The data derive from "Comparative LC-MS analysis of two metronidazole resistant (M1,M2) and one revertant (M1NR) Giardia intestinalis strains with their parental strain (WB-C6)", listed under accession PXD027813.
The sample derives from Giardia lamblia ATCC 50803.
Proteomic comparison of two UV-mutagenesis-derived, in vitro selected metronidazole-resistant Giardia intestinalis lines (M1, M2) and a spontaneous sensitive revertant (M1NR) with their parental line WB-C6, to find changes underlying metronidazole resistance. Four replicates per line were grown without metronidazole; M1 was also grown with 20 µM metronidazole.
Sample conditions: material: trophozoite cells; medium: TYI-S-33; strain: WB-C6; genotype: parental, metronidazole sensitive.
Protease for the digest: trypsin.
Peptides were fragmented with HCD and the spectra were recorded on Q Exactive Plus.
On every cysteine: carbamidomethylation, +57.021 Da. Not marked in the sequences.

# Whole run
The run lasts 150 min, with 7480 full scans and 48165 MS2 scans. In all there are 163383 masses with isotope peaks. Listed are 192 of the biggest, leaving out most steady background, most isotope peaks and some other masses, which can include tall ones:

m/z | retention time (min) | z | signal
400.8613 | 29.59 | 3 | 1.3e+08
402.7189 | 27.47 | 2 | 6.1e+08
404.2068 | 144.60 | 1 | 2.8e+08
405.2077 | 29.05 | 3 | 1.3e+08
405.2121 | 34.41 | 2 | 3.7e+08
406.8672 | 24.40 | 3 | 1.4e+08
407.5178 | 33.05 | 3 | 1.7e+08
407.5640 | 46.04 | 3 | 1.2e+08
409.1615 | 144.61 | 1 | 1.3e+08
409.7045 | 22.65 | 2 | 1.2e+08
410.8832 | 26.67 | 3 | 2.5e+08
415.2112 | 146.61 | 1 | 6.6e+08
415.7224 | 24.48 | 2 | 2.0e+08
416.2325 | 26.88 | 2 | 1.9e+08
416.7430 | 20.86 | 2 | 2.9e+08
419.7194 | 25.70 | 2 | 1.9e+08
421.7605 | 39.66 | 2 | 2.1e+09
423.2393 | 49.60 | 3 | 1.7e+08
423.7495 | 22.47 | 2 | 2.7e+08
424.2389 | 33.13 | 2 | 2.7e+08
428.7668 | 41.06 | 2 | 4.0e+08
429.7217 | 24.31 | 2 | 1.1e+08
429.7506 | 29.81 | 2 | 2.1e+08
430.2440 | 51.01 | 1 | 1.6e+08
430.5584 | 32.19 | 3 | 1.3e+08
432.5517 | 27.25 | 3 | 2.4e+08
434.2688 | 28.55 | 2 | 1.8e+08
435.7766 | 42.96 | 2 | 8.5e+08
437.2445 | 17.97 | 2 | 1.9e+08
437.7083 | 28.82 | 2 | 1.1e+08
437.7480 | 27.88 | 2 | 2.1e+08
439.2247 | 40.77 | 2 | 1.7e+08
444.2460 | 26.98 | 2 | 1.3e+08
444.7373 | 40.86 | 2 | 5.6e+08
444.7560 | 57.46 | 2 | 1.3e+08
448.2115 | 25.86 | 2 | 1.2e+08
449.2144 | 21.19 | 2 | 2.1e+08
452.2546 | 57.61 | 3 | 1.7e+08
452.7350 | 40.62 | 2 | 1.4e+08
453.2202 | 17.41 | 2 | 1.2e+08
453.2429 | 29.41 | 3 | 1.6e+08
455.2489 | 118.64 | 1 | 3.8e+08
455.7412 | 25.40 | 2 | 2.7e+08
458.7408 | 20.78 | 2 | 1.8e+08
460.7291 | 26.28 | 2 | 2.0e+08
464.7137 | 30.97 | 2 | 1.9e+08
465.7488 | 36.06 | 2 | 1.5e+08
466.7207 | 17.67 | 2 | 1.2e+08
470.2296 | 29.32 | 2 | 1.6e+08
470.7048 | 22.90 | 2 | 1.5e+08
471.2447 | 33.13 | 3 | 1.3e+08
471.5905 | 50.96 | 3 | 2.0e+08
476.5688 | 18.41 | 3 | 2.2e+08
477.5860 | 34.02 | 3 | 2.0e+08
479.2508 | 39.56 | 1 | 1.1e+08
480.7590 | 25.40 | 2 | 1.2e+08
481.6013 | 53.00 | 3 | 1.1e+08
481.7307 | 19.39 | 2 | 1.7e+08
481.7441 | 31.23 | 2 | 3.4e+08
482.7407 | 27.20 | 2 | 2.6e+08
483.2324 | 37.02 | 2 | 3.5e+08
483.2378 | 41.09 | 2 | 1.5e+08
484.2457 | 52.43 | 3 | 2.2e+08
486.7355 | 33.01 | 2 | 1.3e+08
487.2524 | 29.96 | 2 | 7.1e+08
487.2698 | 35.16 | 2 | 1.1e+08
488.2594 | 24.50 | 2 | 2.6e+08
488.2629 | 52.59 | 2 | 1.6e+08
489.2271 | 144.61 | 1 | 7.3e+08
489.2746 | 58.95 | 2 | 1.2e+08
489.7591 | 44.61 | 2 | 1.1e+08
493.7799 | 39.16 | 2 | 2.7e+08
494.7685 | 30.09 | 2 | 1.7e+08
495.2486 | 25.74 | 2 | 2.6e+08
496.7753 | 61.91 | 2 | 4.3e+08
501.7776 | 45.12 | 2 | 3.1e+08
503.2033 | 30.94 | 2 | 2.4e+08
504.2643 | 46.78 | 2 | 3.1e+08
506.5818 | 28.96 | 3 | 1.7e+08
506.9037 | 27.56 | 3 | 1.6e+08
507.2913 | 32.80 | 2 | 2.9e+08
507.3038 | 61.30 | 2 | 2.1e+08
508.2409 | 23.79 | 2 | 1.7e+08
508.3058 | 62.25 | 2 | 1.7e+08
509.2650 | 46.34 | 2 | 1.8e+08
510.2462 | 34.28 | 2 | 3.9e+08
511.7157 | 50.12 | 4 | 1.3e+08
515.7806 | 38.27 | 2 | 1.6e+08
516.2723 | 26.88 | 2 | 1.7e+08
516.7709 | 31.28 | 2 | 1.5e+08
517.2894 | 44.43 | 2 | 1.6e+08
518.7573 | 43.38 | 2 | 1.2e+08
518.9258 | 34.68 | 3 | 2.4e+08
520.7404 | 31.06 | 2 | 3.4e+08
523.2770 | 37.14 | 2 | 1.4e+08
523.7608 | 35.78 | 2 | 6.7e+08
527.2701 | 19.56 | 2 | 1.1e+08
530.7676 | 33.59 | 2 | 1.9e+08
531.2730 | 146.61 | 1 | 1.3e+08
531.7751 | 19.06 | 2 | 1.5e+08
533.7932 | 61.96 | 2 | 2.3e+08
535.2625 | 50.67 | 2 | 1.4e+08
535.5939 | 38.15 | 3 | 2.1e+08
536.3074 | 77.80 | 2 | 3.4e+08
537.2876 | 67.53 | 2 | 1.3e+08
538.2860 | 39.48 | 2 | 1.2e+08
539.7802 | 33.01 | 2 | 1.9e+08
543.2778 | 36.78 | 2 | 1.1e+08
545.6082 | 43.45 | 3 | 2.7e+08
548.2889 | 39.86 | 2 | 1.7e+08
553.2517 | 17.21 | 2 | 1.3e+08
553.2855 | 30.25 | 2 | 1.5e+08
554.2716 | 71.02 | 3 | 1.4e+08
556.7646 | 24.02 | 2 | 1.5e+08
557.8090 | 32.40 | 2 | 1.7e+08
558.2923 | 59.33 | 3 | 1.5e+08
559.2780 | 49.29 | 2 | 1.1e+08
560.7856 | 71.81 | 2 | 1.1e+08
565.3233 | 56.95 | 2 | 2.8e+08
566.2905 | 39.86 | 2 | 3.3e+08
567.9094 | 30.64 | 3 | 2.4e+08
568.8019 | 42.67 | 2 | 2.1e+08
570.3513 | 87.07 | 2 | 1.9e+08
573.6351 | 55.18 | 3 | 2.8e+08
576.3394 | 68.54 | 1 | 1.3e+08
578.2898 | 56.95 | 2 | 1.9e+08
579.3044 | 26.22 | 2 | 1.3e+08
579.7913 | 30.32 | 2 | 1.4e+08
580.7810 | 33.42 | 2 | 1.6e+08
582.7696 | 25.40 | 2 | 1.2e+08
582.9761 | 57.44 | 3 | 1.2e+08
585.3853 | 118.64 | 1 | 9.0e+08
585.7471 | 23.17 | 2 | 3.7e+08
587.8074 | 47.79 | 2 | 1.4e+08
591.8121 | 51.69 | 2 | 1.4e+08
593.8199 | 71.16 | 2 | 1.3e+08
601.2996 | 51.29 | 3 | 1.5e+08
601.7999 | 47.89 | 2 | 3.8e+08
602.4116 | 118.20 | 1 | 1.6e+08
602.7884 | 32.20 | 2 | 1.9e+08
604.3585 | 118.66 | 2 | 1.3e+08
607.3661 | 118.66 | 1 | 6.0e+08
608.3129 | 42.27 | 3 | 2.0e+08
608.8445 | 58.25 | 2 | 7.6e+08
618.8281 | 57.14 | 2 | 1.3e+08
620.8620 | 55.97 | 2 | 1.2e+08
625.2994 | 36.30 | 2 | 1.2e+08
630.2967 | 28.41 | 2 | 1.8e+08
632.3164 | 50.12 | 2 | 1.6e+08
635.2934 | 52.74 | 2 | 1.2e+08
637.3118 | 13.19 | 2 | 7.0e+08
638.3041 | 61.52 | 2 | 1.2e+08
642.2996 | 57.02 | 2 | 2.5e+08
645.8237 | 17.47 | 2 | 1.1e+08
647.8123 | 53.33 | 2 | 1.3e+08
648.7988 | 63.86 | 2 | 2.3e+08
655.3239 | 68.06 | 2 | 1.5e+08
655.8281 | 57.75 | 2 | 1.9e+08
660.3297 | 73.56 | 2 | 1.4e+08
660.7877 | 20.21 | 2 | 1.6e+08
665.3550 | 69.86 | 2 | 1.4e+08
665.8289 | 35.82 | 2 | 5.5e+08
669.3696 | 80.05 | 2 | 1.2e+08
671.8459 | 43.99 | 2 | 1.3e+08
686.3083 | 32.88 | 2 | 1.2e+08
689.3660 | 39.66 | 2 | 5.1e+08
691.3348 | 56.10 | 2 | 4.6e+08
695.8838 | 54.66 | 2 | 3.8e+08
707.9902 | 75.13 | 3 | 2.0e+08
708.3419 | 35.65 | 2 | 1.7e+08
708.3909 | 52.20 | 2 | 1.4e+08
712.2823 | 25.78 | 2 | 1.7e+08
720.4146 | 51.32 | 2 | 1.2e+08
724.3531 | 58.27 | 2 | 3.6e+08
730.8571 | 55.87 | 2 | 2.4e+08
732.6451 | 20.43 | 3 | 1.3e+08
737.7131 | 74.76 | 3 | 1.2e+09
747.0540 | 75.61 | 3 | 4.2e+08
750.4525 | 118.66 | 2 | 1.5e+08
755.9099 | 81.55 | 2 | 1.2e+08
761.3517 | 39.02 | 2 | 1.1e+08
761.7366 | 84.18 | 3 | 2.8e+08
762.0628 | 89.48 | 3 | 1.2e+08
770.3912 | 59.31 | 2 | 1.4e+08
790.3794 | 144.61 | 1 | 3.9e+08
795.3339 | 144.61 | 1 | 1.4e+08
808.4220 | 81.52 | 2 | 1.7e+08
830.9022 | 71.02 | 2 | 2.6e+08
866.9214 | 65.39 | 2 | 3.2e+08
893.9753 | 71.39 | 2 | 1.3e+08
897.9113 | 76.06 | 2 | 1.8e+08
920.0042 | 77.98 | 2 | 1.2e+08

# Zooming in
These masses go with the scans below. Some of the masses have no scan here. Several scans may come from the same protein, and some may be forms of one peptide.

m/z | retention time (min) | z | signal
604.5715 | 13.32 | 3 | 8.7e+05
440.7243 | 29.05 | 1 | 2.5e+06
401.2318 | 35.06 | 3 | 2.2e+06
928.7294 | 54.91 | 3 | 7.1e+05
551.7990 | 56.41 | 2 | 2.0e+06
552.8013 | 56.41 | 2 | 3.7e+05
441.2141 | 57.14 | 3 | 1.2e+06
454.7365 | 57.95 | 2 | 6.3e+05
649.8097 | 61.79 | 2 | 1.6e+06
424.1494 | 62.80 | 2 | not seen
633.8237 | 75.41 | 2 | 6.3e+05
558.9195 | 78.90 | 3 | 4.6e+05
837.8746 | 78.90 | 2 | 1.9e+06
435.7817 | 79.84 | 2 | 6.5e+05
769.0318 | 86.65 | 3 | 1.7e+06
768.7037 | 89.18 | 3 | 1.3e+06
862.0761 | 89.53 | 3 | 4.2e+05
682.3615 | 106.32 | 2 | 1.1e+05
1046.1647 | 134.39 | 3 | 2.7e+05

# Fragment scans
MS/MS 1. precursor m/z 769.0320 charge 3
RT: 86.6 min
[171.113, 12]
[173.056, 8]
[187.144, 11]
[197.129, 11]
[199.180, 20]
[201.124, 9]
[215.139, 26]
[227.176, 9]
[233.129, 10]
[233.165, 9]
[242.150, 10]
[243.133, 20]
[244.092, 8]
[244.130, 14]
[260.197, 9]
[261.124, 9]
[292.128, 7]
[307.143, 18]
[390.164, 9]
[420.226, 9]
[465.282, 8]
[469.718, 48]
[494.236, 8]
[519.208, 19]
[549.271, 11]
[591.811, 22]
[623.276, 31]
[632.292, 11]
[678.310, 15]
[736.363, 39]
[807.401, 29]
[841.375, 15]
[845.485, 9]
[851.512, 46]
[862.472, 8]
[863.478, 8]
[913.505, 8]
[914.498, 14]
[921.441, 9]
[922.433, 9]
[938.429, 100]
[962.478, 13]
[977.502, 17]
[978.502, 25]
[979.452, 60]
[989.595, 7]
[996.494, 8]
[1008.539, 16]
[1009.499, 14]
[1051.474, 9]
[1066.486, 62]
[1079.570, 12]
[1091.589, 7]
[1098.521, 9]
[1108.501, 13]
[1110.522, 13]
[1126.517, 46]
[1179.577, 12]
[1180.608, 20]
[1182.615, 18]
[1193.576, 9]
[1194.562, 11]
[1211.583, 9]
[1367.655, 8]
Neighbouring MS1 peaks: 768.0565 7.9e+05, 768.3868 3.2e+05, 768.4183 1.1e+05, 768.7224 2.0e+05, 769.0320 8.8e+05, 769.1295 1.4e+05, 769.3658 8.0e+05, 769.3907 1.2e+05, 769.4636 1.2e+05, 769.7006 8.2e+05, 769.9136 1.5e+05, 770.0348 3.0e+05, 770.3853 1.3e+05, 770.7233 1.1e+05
Assigned peaks:
307.143,y2
420.226,y3
549.271,y4
678.310,y5
841.375,y6
938.429,y7
469.718,y7^2
1066.486,y9
1179.577,y10
494.236,b4
623.276,b5
736.363,b6
807.401,b7
922.433,b8
979.452,b9
1126.517,b10
1367.655,b13
1108.501,b10-H2O
1098.521,a10
171.113,internal LG
173.056,internal N(deam)G
215.139,internal EL-CO
233.129,internal PY-CO
242.150,internal LGA
243.133,internal EL
244.092,internal NE
261.124,internal PY
390.164,internal PYE
519.208,internal PYEE
632.292,internal PYEEI
Candidate: HNELEIAN(deam)GFLGAPYEEICK (very likely, 95%)

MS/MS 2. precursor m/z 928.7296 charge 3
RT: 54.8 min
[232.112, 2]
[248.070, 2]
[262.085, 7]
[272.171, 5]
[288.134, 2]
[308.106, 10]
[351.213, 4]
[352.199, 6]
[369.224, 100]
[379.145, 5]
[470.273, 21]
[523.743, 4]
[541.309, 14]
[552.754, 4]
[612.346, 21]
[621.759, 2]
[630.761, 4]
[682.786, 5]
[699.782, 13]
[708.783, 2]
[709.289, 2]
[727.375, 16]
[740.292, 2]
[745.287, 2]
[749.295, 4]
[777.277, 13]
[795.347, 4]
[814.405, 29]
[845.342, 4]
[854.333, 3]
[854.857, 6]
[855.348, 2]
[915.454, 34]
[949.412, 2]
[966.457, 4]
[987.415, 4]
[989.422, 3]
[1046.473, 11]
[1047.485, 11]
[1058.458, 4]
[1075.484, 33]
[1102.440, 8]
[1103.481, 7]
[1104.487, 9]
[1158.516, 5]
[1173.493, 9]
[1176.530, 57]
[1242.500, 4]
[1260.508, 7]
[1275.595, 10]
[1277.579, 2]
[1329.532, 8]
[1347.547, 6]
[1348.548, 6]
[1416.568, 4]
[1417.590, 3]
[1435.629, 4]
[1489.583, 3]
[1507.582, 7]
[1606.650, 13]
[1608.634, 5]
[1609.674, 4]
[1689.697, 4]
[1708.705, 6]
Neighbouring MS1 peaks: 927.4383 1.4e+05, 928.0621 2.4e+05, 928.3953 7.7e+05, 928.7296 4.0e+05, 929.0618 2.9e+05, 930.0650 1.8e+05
Assigned peaks:
272.171,y2
369.224,y3
470.273,y4
541.309,y5
612.346,y6
727.375,y7
814.405,y8
915.454,y9
1075.484,y10
1176.530,y11
1275.595,y12
1435.629,y13
1609.674,y15
308.106,b2
379.145,b3
777.277,b6
987.415,b8
1102.440,b9
1173.493,b10
1260.508,b11
630.761,b11^2
1347.547,b12
1507.582,b13
1606.650,b14
351.213,y3-H2O
352.199,y3-NH3
1058.458,y10-NH3
1158.516,y11-H2O
1242.500,b11-H2O
621.759,b11-H2O^2
1329.532,b12-H2O
1489.583,b13-H2O
745.287,b13-H2O^2
1689.697,b15-H2O
845.342,b15-H2O^2
248.070,internal SC
262.085,internal TC
1348.548,b12 M+1
Candidate: FCATCHPLDASSCVTCTSDAATPPR at M+2 (near certain, 99%)

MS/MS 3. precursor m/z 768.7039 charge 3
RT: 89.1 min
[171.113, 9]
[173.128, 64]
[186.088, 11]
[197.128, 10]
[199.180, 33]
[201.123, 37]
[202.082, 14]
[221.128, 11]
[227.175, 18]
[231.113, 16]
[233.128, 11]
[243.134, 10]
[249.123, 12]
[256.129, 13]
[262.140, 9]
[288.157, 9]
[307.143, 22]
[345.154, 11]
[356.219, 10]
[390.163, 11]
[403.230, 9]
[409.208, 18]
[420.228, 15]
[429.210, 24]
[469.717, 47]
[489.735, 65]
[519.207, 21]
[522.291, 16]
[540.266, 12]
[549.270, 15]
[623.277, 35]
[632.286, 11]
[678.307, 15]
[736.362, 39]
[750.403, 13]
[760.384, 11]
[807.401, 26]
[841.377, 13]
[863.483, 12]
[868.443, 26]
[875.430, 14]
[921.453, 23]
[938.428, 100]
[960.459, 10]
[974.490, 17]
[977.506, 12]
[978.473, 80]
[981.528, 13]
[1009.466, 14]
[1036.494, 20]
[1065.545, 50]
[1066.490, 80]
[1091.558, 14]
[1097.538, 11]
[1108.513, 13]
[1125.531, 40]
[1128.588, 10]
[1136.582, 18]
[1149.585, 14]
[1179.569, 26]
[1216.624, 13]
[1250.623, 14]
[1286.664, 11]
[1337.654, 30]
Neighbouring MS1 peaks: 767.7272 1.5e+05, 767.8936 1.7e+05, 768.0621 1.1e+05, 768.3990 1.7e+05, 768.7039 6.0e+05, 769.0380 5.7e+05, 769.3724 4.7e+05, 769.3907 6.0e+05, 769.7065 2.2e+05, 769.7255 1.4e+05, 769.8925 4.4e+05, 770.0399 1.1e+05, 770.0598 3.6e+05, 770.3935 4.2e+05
Against scan 1, the neutral mass is about 0.98 Da lighter. Recurring here: that scan's y3, y4, y5, y6, y7, y7^2, y9 and y10. Shifted by that mass: scan 1's b10 to 1125.531.
Assigned peaks:
307.143,y2
420.228,y3
549.270,y4
678.307,y5
841.377,y6
938.428,y7
469.717,y7^2
1009.466,y8
1066.490,y9
1179.569,y10
623.277,b5
736.362,b6
807.401,b7
489.735,b9^2
1125.531,b10
960.459,b9-H2O
1108.513,b10-NH3
1097.538,a10
171.113,internal LG
186.088,internal AN
243.134,internal EL
356.219,internal LEI
390.163,internal PYE
519.207,internal PYEE
Candidate: HNELEIANGFLGAPYEEICK (near certain, 99%)

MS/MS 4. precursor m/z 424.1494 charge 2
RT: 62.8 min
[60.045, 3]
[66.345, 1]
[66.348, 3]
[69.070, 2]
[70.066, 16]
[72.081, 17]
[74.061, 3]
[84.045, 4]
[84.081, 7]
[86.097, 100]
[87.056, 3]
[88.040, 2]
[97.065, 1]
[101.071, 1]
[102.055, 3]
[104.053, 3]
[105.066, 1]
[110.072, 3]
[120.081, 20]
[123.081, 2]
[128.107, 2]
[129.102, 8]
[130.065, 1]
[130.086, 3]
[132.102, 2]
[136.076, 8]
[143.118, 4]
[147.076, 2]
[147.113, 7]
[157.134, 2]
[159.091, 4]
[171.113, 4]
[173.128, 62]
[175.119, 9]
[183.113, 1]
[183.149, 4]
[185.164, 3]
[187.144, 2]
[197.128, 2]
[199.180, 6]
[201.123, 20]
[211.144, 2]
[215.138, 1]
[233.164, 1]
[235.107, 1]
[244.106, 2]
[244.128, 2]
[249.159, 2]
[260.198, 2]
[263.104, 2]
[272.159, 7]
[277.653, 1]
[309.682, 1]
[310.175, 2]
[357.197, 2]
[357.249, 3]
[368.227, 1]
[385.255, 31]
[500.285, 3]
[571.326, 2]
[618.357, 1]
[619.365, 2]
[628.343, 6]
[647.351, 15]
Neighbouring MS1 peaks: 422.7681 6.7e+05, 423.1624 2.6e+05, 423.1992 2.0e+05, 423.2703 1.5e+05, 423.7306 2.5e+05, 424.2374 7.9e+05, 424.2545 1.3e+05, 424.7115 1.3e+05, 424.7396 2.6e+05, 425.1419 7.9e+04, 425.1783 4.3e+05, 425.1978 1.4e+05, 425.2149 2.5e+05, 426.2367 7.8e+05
Assigned peaks: -
Candidate: no peptide assigned

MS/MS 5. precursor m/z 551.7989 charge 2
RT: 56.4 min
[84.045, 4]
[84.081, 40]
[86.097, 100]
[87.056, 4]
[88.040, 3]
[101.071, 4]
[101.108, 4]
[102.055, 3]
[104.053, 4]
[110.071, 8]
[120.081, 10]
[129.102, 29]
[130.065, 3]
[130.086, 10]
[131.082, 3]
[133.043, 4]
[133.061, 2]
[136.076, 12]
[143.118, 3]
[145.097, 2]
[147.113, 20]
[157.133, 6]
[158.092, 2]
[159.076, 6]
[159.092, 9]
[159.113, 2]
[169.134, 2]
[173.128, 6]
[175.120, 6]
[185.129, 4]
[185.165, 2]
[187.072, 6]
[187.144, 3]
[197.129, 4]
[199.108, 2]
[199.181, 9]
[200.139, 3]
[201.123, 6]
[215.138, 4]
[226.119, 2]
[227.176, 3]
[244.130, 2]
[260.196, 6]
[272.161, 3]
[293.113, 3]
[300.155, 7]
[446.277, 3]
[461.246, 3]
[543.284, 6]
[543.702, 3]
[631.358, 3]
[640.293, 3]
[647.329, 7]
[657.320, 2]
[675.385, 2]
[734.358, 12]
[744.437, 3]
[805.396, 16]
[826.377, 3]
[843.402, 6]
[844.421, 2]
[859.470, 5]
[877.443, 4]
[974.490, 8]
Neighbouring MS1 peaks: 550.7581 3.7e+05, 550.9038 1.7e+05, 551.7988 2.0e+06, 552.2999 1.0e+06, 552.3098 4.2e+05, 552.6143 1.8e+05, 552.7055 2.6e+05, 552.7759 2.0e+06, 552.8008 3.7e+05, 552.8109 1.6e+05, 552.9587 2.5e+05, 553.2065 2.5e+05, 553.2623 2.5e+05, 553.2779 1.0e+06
Assigned peaks:
147.113,y1
260.196,y2
446.277,y3
631.358,y5
744.437,y6
859.470,y7
974.490,y8
244.130,b2
543.284,b5
657.320,b6
843.402,b7
129.102,y1-H2O
130.086,y1-NH3
226.119,b2-H2O
640.293,b6-NH3
826.377,b7-NH3
101.108,a1
157.133,internal LA-CO
185.129,internal LA
300.155,internal DLA
84.081,imm K-NH3
86.097,imm L/I
87.056,imm N
88.040,imm D
159.092,imm W
Candidate: KDDLANWIK (near certain, 99%)

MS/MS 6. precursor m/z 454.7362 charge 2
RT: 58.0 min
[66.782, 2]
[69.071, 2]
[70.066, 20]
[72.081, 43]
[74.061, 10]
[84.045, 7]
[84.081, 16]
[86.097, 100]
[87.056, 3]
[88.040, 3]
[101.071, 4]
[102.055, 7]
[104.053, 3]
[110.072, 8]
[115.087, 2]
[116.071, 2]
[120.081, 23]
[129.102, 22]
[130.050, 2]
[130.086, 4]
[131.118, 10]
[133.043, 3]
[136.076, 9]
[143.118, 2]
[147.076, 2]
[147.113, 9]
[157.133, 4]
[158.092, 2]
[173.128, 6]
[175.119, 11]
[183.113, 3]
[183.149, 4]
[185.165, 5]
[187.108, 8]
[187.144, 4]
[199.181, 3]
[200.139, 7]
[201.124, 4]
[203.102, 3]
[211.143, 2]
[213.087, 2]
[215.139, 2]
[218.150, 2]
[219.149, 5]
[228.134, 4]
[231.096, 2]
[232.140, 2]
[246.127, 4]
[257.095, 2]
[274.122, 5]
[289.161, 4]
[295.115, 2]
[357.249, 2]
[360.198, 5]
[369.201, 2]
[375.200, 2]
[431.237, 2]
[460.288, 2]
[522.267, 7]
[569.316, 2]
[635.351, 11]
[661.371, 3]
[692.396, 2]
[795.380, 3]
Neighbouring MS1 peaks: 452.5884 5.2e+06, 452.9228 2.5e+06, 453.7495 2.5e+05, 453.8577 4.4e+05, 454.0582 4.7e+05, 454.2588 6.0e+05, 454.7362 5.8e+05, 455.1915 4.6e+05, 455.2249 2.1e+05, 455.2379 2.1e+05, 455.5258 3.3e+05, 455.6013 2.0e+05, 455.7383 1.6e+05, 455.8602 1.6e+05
Assigned peaks:
175.119,y1
375.200,y3
522.267,y4
635.351,y5
795.380,y6
274.122,b2
158.092,y1-NH3
246.127,a2
84.045,imm E-H2O
86.097,imm L/I
102.055,imm E
120.081,imm F
133.043,imm C(cam)
Candidate: LCLFAER (near certain, 99%)

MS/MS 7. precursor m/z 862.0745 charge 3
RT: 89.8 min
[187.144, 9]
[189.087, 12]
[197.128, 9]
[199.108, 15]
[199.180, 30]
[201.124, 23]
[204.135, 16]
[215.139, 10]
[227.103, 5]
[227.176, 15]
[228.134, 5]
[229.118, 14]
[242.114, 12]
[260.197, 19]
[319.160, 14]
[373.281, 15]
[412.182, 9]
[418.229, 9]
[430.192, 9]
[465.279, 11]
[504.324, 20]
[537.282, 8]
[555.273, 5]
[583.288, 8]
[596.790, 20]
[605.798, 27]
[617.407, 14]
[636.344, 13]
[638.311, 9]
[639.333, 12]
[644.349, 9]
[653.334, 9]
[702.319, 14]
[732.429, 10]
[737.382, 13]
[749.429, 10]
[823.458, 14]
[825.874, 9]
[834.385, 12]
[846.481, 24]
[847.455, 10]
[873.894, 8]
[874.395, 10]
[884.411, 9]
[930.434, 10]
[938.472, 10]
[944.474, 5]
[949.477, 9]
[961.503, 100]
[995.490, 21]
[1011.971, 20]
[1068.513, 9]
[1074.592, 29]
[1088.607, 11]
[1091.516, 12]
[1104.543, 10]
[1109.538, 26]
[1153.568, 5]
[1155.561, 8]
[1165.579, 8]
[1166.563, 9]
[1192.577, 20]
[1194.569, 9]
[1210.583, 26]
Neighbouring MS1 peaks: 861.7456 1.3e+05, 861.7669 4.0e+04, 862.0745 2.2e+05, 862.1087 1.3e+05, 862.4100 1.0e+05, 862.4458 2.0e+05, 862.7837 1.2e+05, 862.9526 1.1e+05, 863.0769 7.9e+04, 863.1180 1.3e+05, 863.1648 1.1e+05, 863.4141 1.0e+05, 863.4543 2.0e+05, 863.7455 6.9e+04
Assigned peaks:
204.135,y2
319.160,y3
418.229,y4
638.311,y6
737.382,y7
873.894,y16^2
930.434,y17^2
1011.971,y18^2
1068.513,y19^2
189.087,b2
430.192,b5-H2O
874.395,y16^2 M+1
Candidate: STSTAIYLVDADHDLEDVGYVDGK at M+1 (very likely, 90%)

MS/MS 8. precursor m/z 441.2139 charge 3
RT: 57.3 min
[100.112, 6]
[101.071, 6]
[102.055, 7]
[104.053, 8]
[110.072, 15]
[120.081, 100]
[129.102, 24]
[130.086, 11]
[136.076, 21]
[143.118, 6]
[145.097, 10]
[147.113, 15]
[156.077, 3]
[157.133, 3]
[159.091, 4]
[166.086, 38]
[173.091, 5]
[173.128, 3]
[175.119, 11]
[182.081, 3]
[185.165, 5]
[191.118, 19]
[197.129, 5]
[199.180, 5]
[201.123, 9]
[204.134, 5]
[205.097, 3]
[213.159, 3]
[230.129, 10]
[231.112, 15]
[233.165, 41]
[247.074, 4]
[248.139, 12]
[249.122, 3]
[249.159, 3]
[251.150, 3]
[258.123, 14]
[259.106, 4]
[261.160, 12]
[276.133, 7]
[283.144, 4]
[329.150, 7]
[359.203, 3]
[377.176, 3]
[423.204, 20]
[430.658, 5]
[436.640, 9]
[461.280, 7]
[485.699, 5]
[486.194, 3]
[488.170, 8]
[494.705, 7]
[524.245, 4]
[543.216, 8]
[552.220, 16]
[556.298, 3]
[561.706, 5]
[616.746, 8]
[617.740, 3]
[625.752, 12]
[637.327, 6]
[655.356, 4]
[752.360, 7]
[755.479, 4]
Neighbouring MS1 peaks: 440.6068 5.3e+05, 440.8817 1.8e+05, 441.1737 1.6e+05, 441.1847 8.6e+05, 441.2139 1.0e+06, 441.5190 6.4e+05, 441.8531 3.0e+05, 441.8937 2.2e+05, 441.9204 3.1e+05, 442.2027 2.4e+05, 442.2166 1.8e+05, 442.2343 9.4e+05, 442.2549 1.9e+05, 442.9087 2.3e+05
Assigned peaks: -
Candidate: not identified

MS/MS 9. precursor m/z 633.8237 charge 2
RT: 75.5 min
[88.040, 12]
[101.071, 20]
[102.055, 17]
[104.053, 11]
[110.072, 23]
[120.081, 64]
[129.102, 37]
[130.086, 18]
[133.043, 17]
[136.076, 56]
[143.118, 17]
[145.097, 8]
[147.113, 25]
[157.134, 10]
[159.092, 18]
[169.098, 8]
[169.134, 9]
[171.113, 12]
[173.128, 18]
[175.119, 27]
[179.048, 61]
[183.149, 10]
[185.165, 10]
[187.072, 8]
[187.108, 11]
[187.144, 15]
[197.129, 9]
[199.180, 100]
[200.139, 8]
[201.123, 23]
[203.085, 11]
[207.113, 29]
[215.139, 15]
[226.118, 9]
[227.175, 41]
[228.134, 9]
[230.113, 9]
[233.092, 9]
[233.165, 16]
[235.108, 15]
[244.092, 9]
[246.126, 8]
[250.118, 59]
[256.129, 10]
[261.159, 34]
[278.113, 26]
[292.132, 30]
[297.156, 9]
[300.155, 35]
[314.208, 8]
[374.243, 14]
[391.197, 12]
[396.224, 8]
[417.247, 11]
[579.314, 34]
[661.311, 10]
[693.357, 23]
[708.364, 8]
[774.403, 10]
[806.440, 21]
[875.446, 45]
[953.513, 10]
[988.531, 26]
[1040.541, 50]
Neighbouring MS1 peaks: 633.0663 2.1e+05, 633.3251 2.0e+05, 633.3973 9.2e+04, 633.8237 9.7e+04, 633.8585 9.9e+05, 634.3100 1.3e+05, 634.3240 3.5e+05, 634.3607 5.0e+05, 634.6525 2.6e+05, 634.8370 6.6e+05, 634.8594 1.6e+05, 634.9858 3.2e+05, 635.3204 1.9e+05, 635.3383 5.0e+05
Assigned peaks:
175.119,y1
417.247,y3
661.311,y5
774.403,y6
875.446,y7
988.531,y8
278.113,b2
391.197,b3
250.118,a2
88.040,imm D
102.055,imm E
136.076,imm Y
Candidate: NYITLEDLER at M+1 (near certain, 99%)

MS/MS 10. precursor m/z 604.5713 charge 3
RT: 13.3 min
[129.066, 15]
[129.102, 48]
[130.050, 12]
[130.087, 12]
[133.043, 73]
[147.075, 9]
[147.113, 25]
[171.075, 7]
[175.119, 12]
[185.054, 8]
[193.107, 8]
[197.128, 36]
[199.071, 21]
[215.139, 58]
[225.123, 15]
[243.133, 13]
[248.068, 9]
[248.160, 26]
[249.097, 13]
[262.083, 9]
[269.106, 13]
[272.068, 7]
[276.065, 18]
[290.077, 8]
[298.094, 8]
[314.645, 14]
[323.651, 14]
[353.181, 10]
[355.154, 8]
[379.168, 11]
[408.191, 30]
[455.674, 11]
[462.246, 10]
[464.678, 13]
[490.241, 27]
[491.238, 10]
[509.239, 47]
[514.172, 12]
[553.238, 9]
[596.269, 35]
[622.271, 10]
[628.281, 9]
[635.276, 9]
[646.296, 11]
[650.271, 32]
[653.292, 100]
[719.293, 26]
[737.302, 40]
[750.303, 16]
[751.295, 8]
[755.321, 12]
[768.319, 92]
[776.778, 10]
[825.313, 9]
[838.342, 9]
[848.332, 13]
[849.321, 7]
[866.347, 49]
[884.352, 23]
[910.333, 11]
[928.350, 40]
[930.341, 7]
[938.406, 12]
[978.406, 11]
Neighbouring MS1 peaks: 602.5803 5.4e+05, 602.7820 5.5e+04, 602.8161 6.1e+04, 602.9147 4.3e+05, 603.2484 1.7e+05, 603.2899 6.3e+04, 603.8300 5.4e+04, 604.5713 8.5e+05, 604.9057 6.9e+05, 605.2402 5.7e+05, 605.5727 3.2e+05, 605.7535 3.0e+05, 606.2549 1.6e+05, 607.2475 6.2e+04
Assigned peaks:
147.113,y1
248.160,y2
408.191,y3
509.239,y4
596.269,y5
653.292,y6
768.319,y7
928.350,y8
464.678,y8^2
243.133,b2
884.352,b7
129.102,y1-H2O
130.087,y1-NH3
635.276,y6-H2O
750.303,y7-H2O
751.295,y7-NH3
910.333,y8-H2O
455.674,y8-H2O^2
776.778,y13-NH3^2
225.123,b2-H2O
353.181,b3-H2O
490.241,b4-H2O
650.271,b5-H2O
737.302,b6-H2O
866.347,b7-H2O
215.139,a2
248.068,internal CS
262.083,internal TC
276.065,internal CD
298.094,internal HC
514.172,internal HCSE
133.043,imm C(cam)
Candidate: ELQHCSECDGSTCTK (near certain, 99%)

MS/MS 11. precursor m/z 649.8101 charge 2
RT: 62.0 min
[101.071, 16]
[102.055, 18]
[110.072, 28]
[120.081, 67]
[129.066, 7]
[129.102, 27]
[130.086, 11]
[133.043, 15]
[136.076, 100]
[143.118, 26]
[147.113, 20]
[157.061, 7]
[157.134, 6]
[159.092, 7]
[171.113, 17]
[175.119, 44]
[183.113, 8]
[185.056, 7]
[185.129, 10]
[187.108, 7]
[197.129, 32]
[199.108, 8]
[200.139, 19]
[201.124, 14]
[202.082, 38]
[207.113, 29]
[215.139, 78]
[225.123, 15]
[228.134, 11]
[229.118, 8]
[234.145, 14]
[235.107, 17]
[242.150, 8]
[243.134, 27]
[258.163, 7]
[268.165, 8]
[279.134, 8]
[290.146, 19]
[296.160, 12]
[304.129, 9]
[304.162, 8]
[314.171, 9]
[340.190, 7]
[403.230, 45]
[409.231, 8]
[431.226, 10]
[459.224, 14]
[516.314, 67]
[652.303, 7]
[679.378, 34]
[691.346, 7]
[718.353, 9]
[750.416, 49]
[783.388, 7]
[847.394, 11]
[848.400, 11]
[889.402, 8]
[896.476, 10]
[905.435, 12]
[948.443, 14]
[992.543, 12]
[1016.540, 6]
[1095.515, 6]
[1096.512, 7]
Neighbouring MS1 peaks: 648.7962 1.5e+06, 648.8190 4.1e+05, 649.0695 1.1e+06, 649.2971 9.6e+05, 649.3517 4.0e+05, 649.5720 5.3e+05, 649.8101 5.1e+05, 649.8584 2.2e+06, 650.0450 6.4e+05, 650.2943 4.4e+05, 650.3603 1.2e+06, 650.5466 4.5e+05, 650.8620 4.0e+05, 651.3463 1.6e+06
Assigned peaks:
147.113,y1
691.346,y6
905.435,y8
235.107,b2
129.102,y1-H2O
130.086,y1-NH3
187.108,y2-NH3
304.129,b3-H2O
207.113,a2
102.055,imm E
120.081,imm F
Candidate: FSSADVEMNLGK at M+1 (likely, 75%)

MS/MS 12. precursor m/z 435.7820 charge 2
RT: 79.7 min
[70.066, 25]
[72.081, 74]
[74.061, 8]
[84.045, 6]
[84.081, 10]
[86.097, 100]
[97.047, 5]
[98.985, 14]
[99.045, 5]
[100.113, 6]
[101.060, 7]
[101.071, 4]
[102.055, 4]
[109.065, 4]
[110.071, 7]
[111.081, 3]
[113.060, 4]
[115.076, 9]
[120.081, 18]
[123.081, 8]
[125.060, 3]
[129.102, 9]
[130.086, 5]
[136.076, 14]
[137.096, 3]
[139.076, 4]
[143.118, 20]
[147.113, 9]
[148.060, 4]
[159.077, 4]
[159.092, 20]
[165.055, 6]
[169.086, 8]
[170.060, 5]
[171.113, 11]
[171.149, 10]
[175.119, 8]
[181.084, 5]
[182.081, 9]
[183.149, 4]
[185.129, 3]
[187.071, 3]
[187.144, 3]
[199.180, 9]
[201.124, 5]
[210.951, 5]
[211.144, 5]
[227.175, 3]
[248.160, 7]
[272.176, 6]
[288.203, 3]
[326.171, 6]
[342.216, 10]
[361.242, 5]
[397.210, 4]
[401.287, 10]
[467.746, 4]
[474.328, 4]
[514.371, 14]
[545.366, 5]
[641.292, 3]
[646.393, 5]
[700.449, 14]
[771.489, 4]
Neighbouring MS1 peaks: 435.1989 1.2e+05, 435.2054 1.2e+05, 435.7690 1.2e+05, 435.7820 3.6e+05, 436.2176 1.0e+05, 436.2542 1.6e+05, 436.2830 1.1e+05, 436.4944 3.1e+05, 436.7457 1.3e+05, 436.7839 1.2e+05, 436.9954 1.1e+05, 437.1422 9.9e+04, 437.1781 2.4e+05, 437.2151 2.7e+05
Assigned peaks:
175.119,y1
288.203,y2
401.287,y3
514.371,y4
700.449,y5
771.489,y6
171.113,b2
342.216,y5-NH3^2
143.118,a2
199.180,internal IL-CO
227.175,internal IL
72.081,imm V
86.097,imm L/I
159.092,imm W
Candidate: VAWILLR (near certain, 99%)

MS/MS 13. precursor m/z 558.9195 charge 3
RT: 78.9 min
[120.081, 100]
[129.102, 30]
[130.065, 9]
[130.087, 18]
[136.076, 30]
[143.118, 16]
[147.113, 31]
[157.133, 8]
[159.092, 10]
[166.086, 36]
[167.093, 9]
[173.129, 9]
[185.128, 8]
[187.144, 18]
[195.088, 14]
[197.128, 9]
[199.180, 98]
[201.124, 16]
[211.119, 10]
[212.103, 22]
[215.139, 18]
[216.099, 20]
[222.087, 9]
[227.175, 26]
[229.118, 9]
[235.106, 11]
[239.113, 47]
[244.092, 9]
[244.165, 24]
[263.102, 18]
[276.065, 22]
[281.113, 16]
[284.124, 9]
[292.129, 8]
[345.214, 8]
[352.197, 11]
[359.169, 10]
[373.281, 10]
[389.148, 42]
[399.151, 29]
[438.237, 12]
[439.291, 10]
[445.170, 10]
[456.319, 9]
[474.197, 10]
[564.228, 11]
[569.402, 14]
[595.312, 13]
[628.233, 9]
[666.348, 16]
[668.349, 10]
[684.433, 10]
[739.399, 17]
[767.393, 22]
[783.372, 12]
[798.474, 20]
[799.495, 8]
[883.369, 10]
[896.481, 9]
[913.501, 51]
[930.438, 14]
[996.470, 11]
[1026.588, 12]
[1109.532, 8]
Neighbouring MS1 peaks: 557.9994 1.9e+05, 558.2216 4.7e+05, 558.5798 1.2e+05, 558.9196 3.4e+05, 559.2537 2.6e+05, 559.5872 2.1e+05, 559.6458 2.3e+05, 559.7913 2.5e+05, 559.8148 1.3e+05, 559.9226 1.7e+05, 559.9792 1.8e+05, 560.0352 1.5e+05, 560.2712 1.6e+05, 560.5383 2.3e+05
Assigned peaks:
147.113,y1
438.237,y3
668.349,y5
783.372,y6
930.438,y7
445.170,b4
129.102,y1-H2O
130.087,y1-NH3
628.233,b6-H2O
120.081,imm F
136.076,imm Y
Candidate: DSNQNSVFDMVYQK (very likely, 90%)

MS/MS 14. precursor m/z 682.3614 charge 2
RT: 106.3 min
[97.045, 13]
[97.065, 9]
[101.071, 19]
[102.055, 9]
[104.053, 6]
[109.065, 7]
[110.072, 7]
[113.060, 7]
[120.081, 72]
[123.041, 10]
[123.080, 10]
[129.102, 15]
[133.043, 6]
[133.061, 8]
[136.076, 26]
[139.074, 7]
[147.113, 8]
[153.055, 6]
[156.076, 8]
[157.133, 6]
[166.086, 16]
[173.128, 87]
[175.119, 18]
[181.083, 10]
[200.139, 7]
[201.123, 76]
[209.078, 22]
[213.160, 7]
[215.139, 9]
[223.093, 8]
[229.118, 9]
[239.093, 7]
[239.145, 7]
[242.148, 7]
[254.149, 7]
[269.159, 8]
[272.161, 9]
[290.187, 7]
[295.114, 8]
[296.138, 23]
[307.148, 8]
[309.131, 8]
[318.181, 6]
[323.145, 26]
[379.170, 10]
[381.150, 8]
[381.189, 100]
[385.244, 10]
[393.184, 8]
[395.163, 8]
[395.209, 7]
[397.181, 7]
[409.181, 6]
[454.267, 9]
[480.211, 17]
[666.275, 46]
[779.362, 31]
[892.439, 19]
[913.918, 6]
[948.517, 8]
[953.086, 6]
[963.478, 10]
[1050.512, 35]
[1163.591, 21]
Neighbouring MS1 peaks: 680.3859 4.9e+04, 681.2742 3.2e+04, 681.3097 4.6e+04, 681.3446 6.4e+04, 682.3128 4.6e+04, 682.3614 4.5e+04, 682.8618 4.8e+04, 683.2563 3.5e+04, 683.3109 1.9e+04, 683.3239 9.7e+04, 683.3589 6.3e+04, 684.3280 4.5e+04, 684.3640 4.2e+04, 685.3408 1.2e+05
Assigned peaks:
147.113,y1
393.184,y3
480.211,y4
666.275,y6
779.362,y7
892.439,y8
963.478,y9
1050.512,y10
1163.591,y11
201.123,b2
129.102,y1-H2O
454.267,b5-H2O
173.128,a2
254.149,internal LSA-H2O
272.161,internal LSA
385.244,internal ILSA
102.055,imm E
104.053,imm M
Candidate: SILSALLGESMDK (near certain, 99%)

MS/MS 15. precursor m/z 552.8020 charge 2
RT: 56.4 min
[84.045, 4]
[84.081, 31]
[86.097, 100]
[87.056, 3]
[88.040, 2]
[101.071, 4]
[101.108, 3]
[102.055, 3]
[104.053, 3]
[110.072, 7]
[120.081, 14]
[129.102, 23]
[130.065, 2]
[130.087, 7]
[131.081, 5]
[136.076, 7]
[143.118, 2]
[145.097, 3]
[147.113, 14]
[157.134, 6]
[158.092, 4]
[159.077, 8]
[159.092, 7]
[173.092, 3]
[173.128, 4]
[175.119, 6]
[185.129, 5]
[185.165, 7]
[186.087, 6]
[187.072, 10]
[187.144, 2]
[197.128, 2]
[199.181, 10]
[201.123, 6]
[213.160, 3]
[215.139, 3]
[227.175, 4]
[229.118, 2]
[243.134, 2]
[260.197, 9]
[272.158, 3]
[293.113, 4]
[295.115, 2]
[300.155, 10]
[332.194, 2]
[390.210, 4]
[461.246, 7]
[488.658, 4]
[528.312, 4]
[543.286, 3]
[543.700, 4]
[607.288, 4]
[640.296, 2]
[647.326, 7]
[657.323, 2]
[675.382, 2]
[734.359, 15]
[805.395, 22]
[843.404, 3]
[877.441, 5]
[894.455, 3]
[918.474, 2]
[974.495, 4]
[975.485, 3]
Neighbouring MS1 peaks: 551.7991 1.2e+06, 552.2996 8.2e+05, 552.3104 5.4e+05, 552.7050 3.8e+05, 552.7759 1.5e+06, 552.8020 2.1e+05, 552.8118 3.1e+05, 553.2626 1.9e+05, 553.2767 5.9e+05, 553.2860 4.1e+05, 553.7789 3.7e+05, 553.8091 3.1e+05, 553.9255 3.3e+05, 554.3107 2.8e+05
Assigned peaks:
147.113,y1
260.197,y2
974.495,y8
543.286,b5
657.323,b6
843.404,b7
129.102,y1-H2O
130.087,y1-NH3
640.296,b6-NH3
101.108,a1
300.155,internal DLA
84.081,imm K-NH3
86.097,imm L/I
87.056,imm N
88.040,imm D
159.092,imm W
Candidate: KDDLANWIK at M+2 (likely, 75%)

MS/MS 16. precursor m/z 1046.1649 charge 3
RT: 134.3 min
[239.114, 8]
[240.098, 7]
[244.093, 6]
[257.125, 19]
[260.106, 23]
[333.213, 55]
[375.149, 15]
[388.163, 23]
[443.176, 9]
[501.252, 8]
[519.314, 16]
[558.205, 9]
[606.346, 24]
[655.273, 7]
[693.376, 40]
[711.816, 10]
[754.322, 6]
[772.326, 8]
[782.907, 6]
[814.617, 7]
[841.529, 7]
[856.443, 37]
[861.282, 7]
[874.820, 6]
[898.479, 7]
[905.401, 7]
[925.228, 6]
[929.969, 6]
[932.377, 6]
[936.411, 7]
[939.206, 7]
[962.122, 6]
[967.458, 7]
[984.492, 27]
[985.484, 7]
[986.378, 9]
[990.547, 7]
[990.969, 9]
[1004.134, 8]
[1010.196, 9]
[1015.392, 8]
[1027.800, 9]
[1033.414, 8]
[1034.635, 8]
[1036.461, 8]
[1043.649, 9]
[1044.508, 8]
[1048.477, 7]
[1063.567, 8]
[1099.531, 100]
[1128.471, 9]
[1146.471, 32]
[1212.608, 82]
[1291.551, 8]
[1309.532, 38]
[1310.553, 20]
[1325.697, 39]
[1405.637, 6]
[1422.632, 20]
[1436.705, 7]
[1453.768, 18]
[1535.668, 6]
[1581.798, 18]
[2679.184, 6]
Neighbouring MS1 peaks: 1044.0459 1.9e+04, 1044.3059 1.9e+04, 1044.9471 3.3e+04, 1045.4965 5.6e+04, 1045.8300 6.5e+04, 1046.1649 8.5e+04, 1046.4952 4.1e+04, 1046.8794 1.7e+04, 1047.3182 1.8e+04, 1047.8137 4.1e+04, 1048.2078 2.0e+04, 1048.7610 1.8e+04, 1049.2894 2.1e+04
Assigned peaks:
333.213,y3
519.314,y5
606.346,y6
693.376,y7
856.443,y8
984.492,y9
1099.531,y10
1212.608,y11
1325.697,y12
1453.768,y13
1581.798,y14
375.149,b4
1033.414,b10
1146.471,b11
1309.532,b12
1422.632,b13
967.458,y9-NH3
1436.705,y13-NH3
782.907,y14-NH3^2
1015.392,b10-H2O
1128.471,b11-H2O
1291.551,b12-H2O
1535.668,b14-H2O
244.093,internal DQ
257.125,internal QQ
260.106,internal MQ
388.163,internal MQQ
443.176,internal TDPE
501.252,internal LMQQ
558.205,internal PETDD
Candidate: ASTDPETDDTLYLMQQLIDQYSSSVSVK at M+2 (near certain, 99%)

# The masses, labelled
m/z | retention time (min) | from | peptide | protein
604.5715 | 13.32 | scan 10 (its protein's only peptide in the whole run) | ELQHCSECDGSTCTK | High cysteine membrane protein (A8BB88) (rests on one peptide)
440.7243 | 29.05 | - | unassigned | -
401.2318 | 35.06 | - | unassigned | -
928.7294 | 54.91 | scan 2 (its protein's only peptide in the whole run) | FCATCHPLDASSCVTCTSDAATPPR at M+2 | High cysteine membrane protein (A8BB88) (rests on one peptide)
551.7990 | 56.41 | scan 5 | KDDLANWIK | Ankyrin repeat protein 1 (A8BM19)
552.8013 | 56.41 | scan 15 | KDDLANWIK at M+2 (uncertain) | Ankyrin repeat protein 1 (A8BM19), if the peptide is right
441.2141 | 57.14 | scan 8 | unassigned | -
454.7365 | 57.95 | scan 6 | LCLFAER | Adaptor protein complex large chain subunit BetaA (E2RU20)
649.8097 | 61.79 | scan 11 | FSSADVEMNLGK at M+1 (uncertain) | Ankyrin repeat protein 1 (A8BM19), if the peptide is right
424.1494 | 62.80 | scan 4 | unassigned | -
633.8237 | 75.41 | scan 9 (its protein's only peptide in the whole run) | NYITLEDLER at M+1 | Phosphoprotein phosphatase 2A regulatory subunit (A8B7R6) (rests on one peptide)
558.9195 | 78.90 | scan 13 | DSNQNSVFDMVYQK | Ankyrin repeat protein 1 (A8BM19)
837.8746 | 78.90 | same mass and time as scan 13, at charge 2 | DSNQNSVFDMVYQK | Ankyrin repeat protein 1 (A8BM19)
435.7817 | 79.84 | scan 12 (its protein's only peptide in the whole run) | VAWILLR | Phosphoprotein phosphatase 2A regulatory subunit (A8B7R6) (rests on one peptide)
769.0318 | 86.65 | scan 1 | HNELEIAN(deam)GFLGAPYEEICK | Ankyrin repeat protein 1 (A8BM19)
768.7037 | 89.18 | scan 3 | HNELEIANGFLGAPYEEICK | Ankyrin repeat protein 1 (A8BM19)
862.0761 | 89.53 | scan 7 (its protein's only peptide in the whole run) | STSTAIYLVDADHDLEDVGYVDGK at M+1 | Phosphoprotein phosphatase 2A regulatory subunit (A8B7R6) (rests on one peptide)
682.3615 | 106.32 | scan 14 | SILSALLGESMDK | Adaptor protein complex large chain subunit BetaA (E2RU20)
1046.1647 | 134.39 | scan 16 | ASTDPETDDTLYLMQQLIDQYSSSVSVK at M+2 | Ankyrin repeat protein 1 (A8BM19)

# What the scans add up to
- Scans 1, 3, 5, 13 and 16: 4 peptides of Ankyrin repeat protein 1 (GL50803_0011720, A8BM19). These scans cover residues 7-15, 228-241, 277-296 and 313-340 of its 442 residues. Scans 11 and 15 may belong here too.
- Scans 2 and 10: 2 peptides of High cysteine membrane protein (GL50803_0016454, A8BB88). These scans cover residues 398-412 and 501-525 of its 720 residues.
- Scans 6 and 14: 2 peptides of Adaptor protein complex large chain subunit BetaA (GL50803_0015339, E2RU20). These scans cover residues 371-377 and 384-396 of its 672 residues.
- Scans 7, 9 and 12: 3 peptides of Phosphoprotein phosphatase 2A regulatory subunit (GL50803_0017538, A8B7R6). These scans cover residues 379-395 and 659-682 of its 764 residues.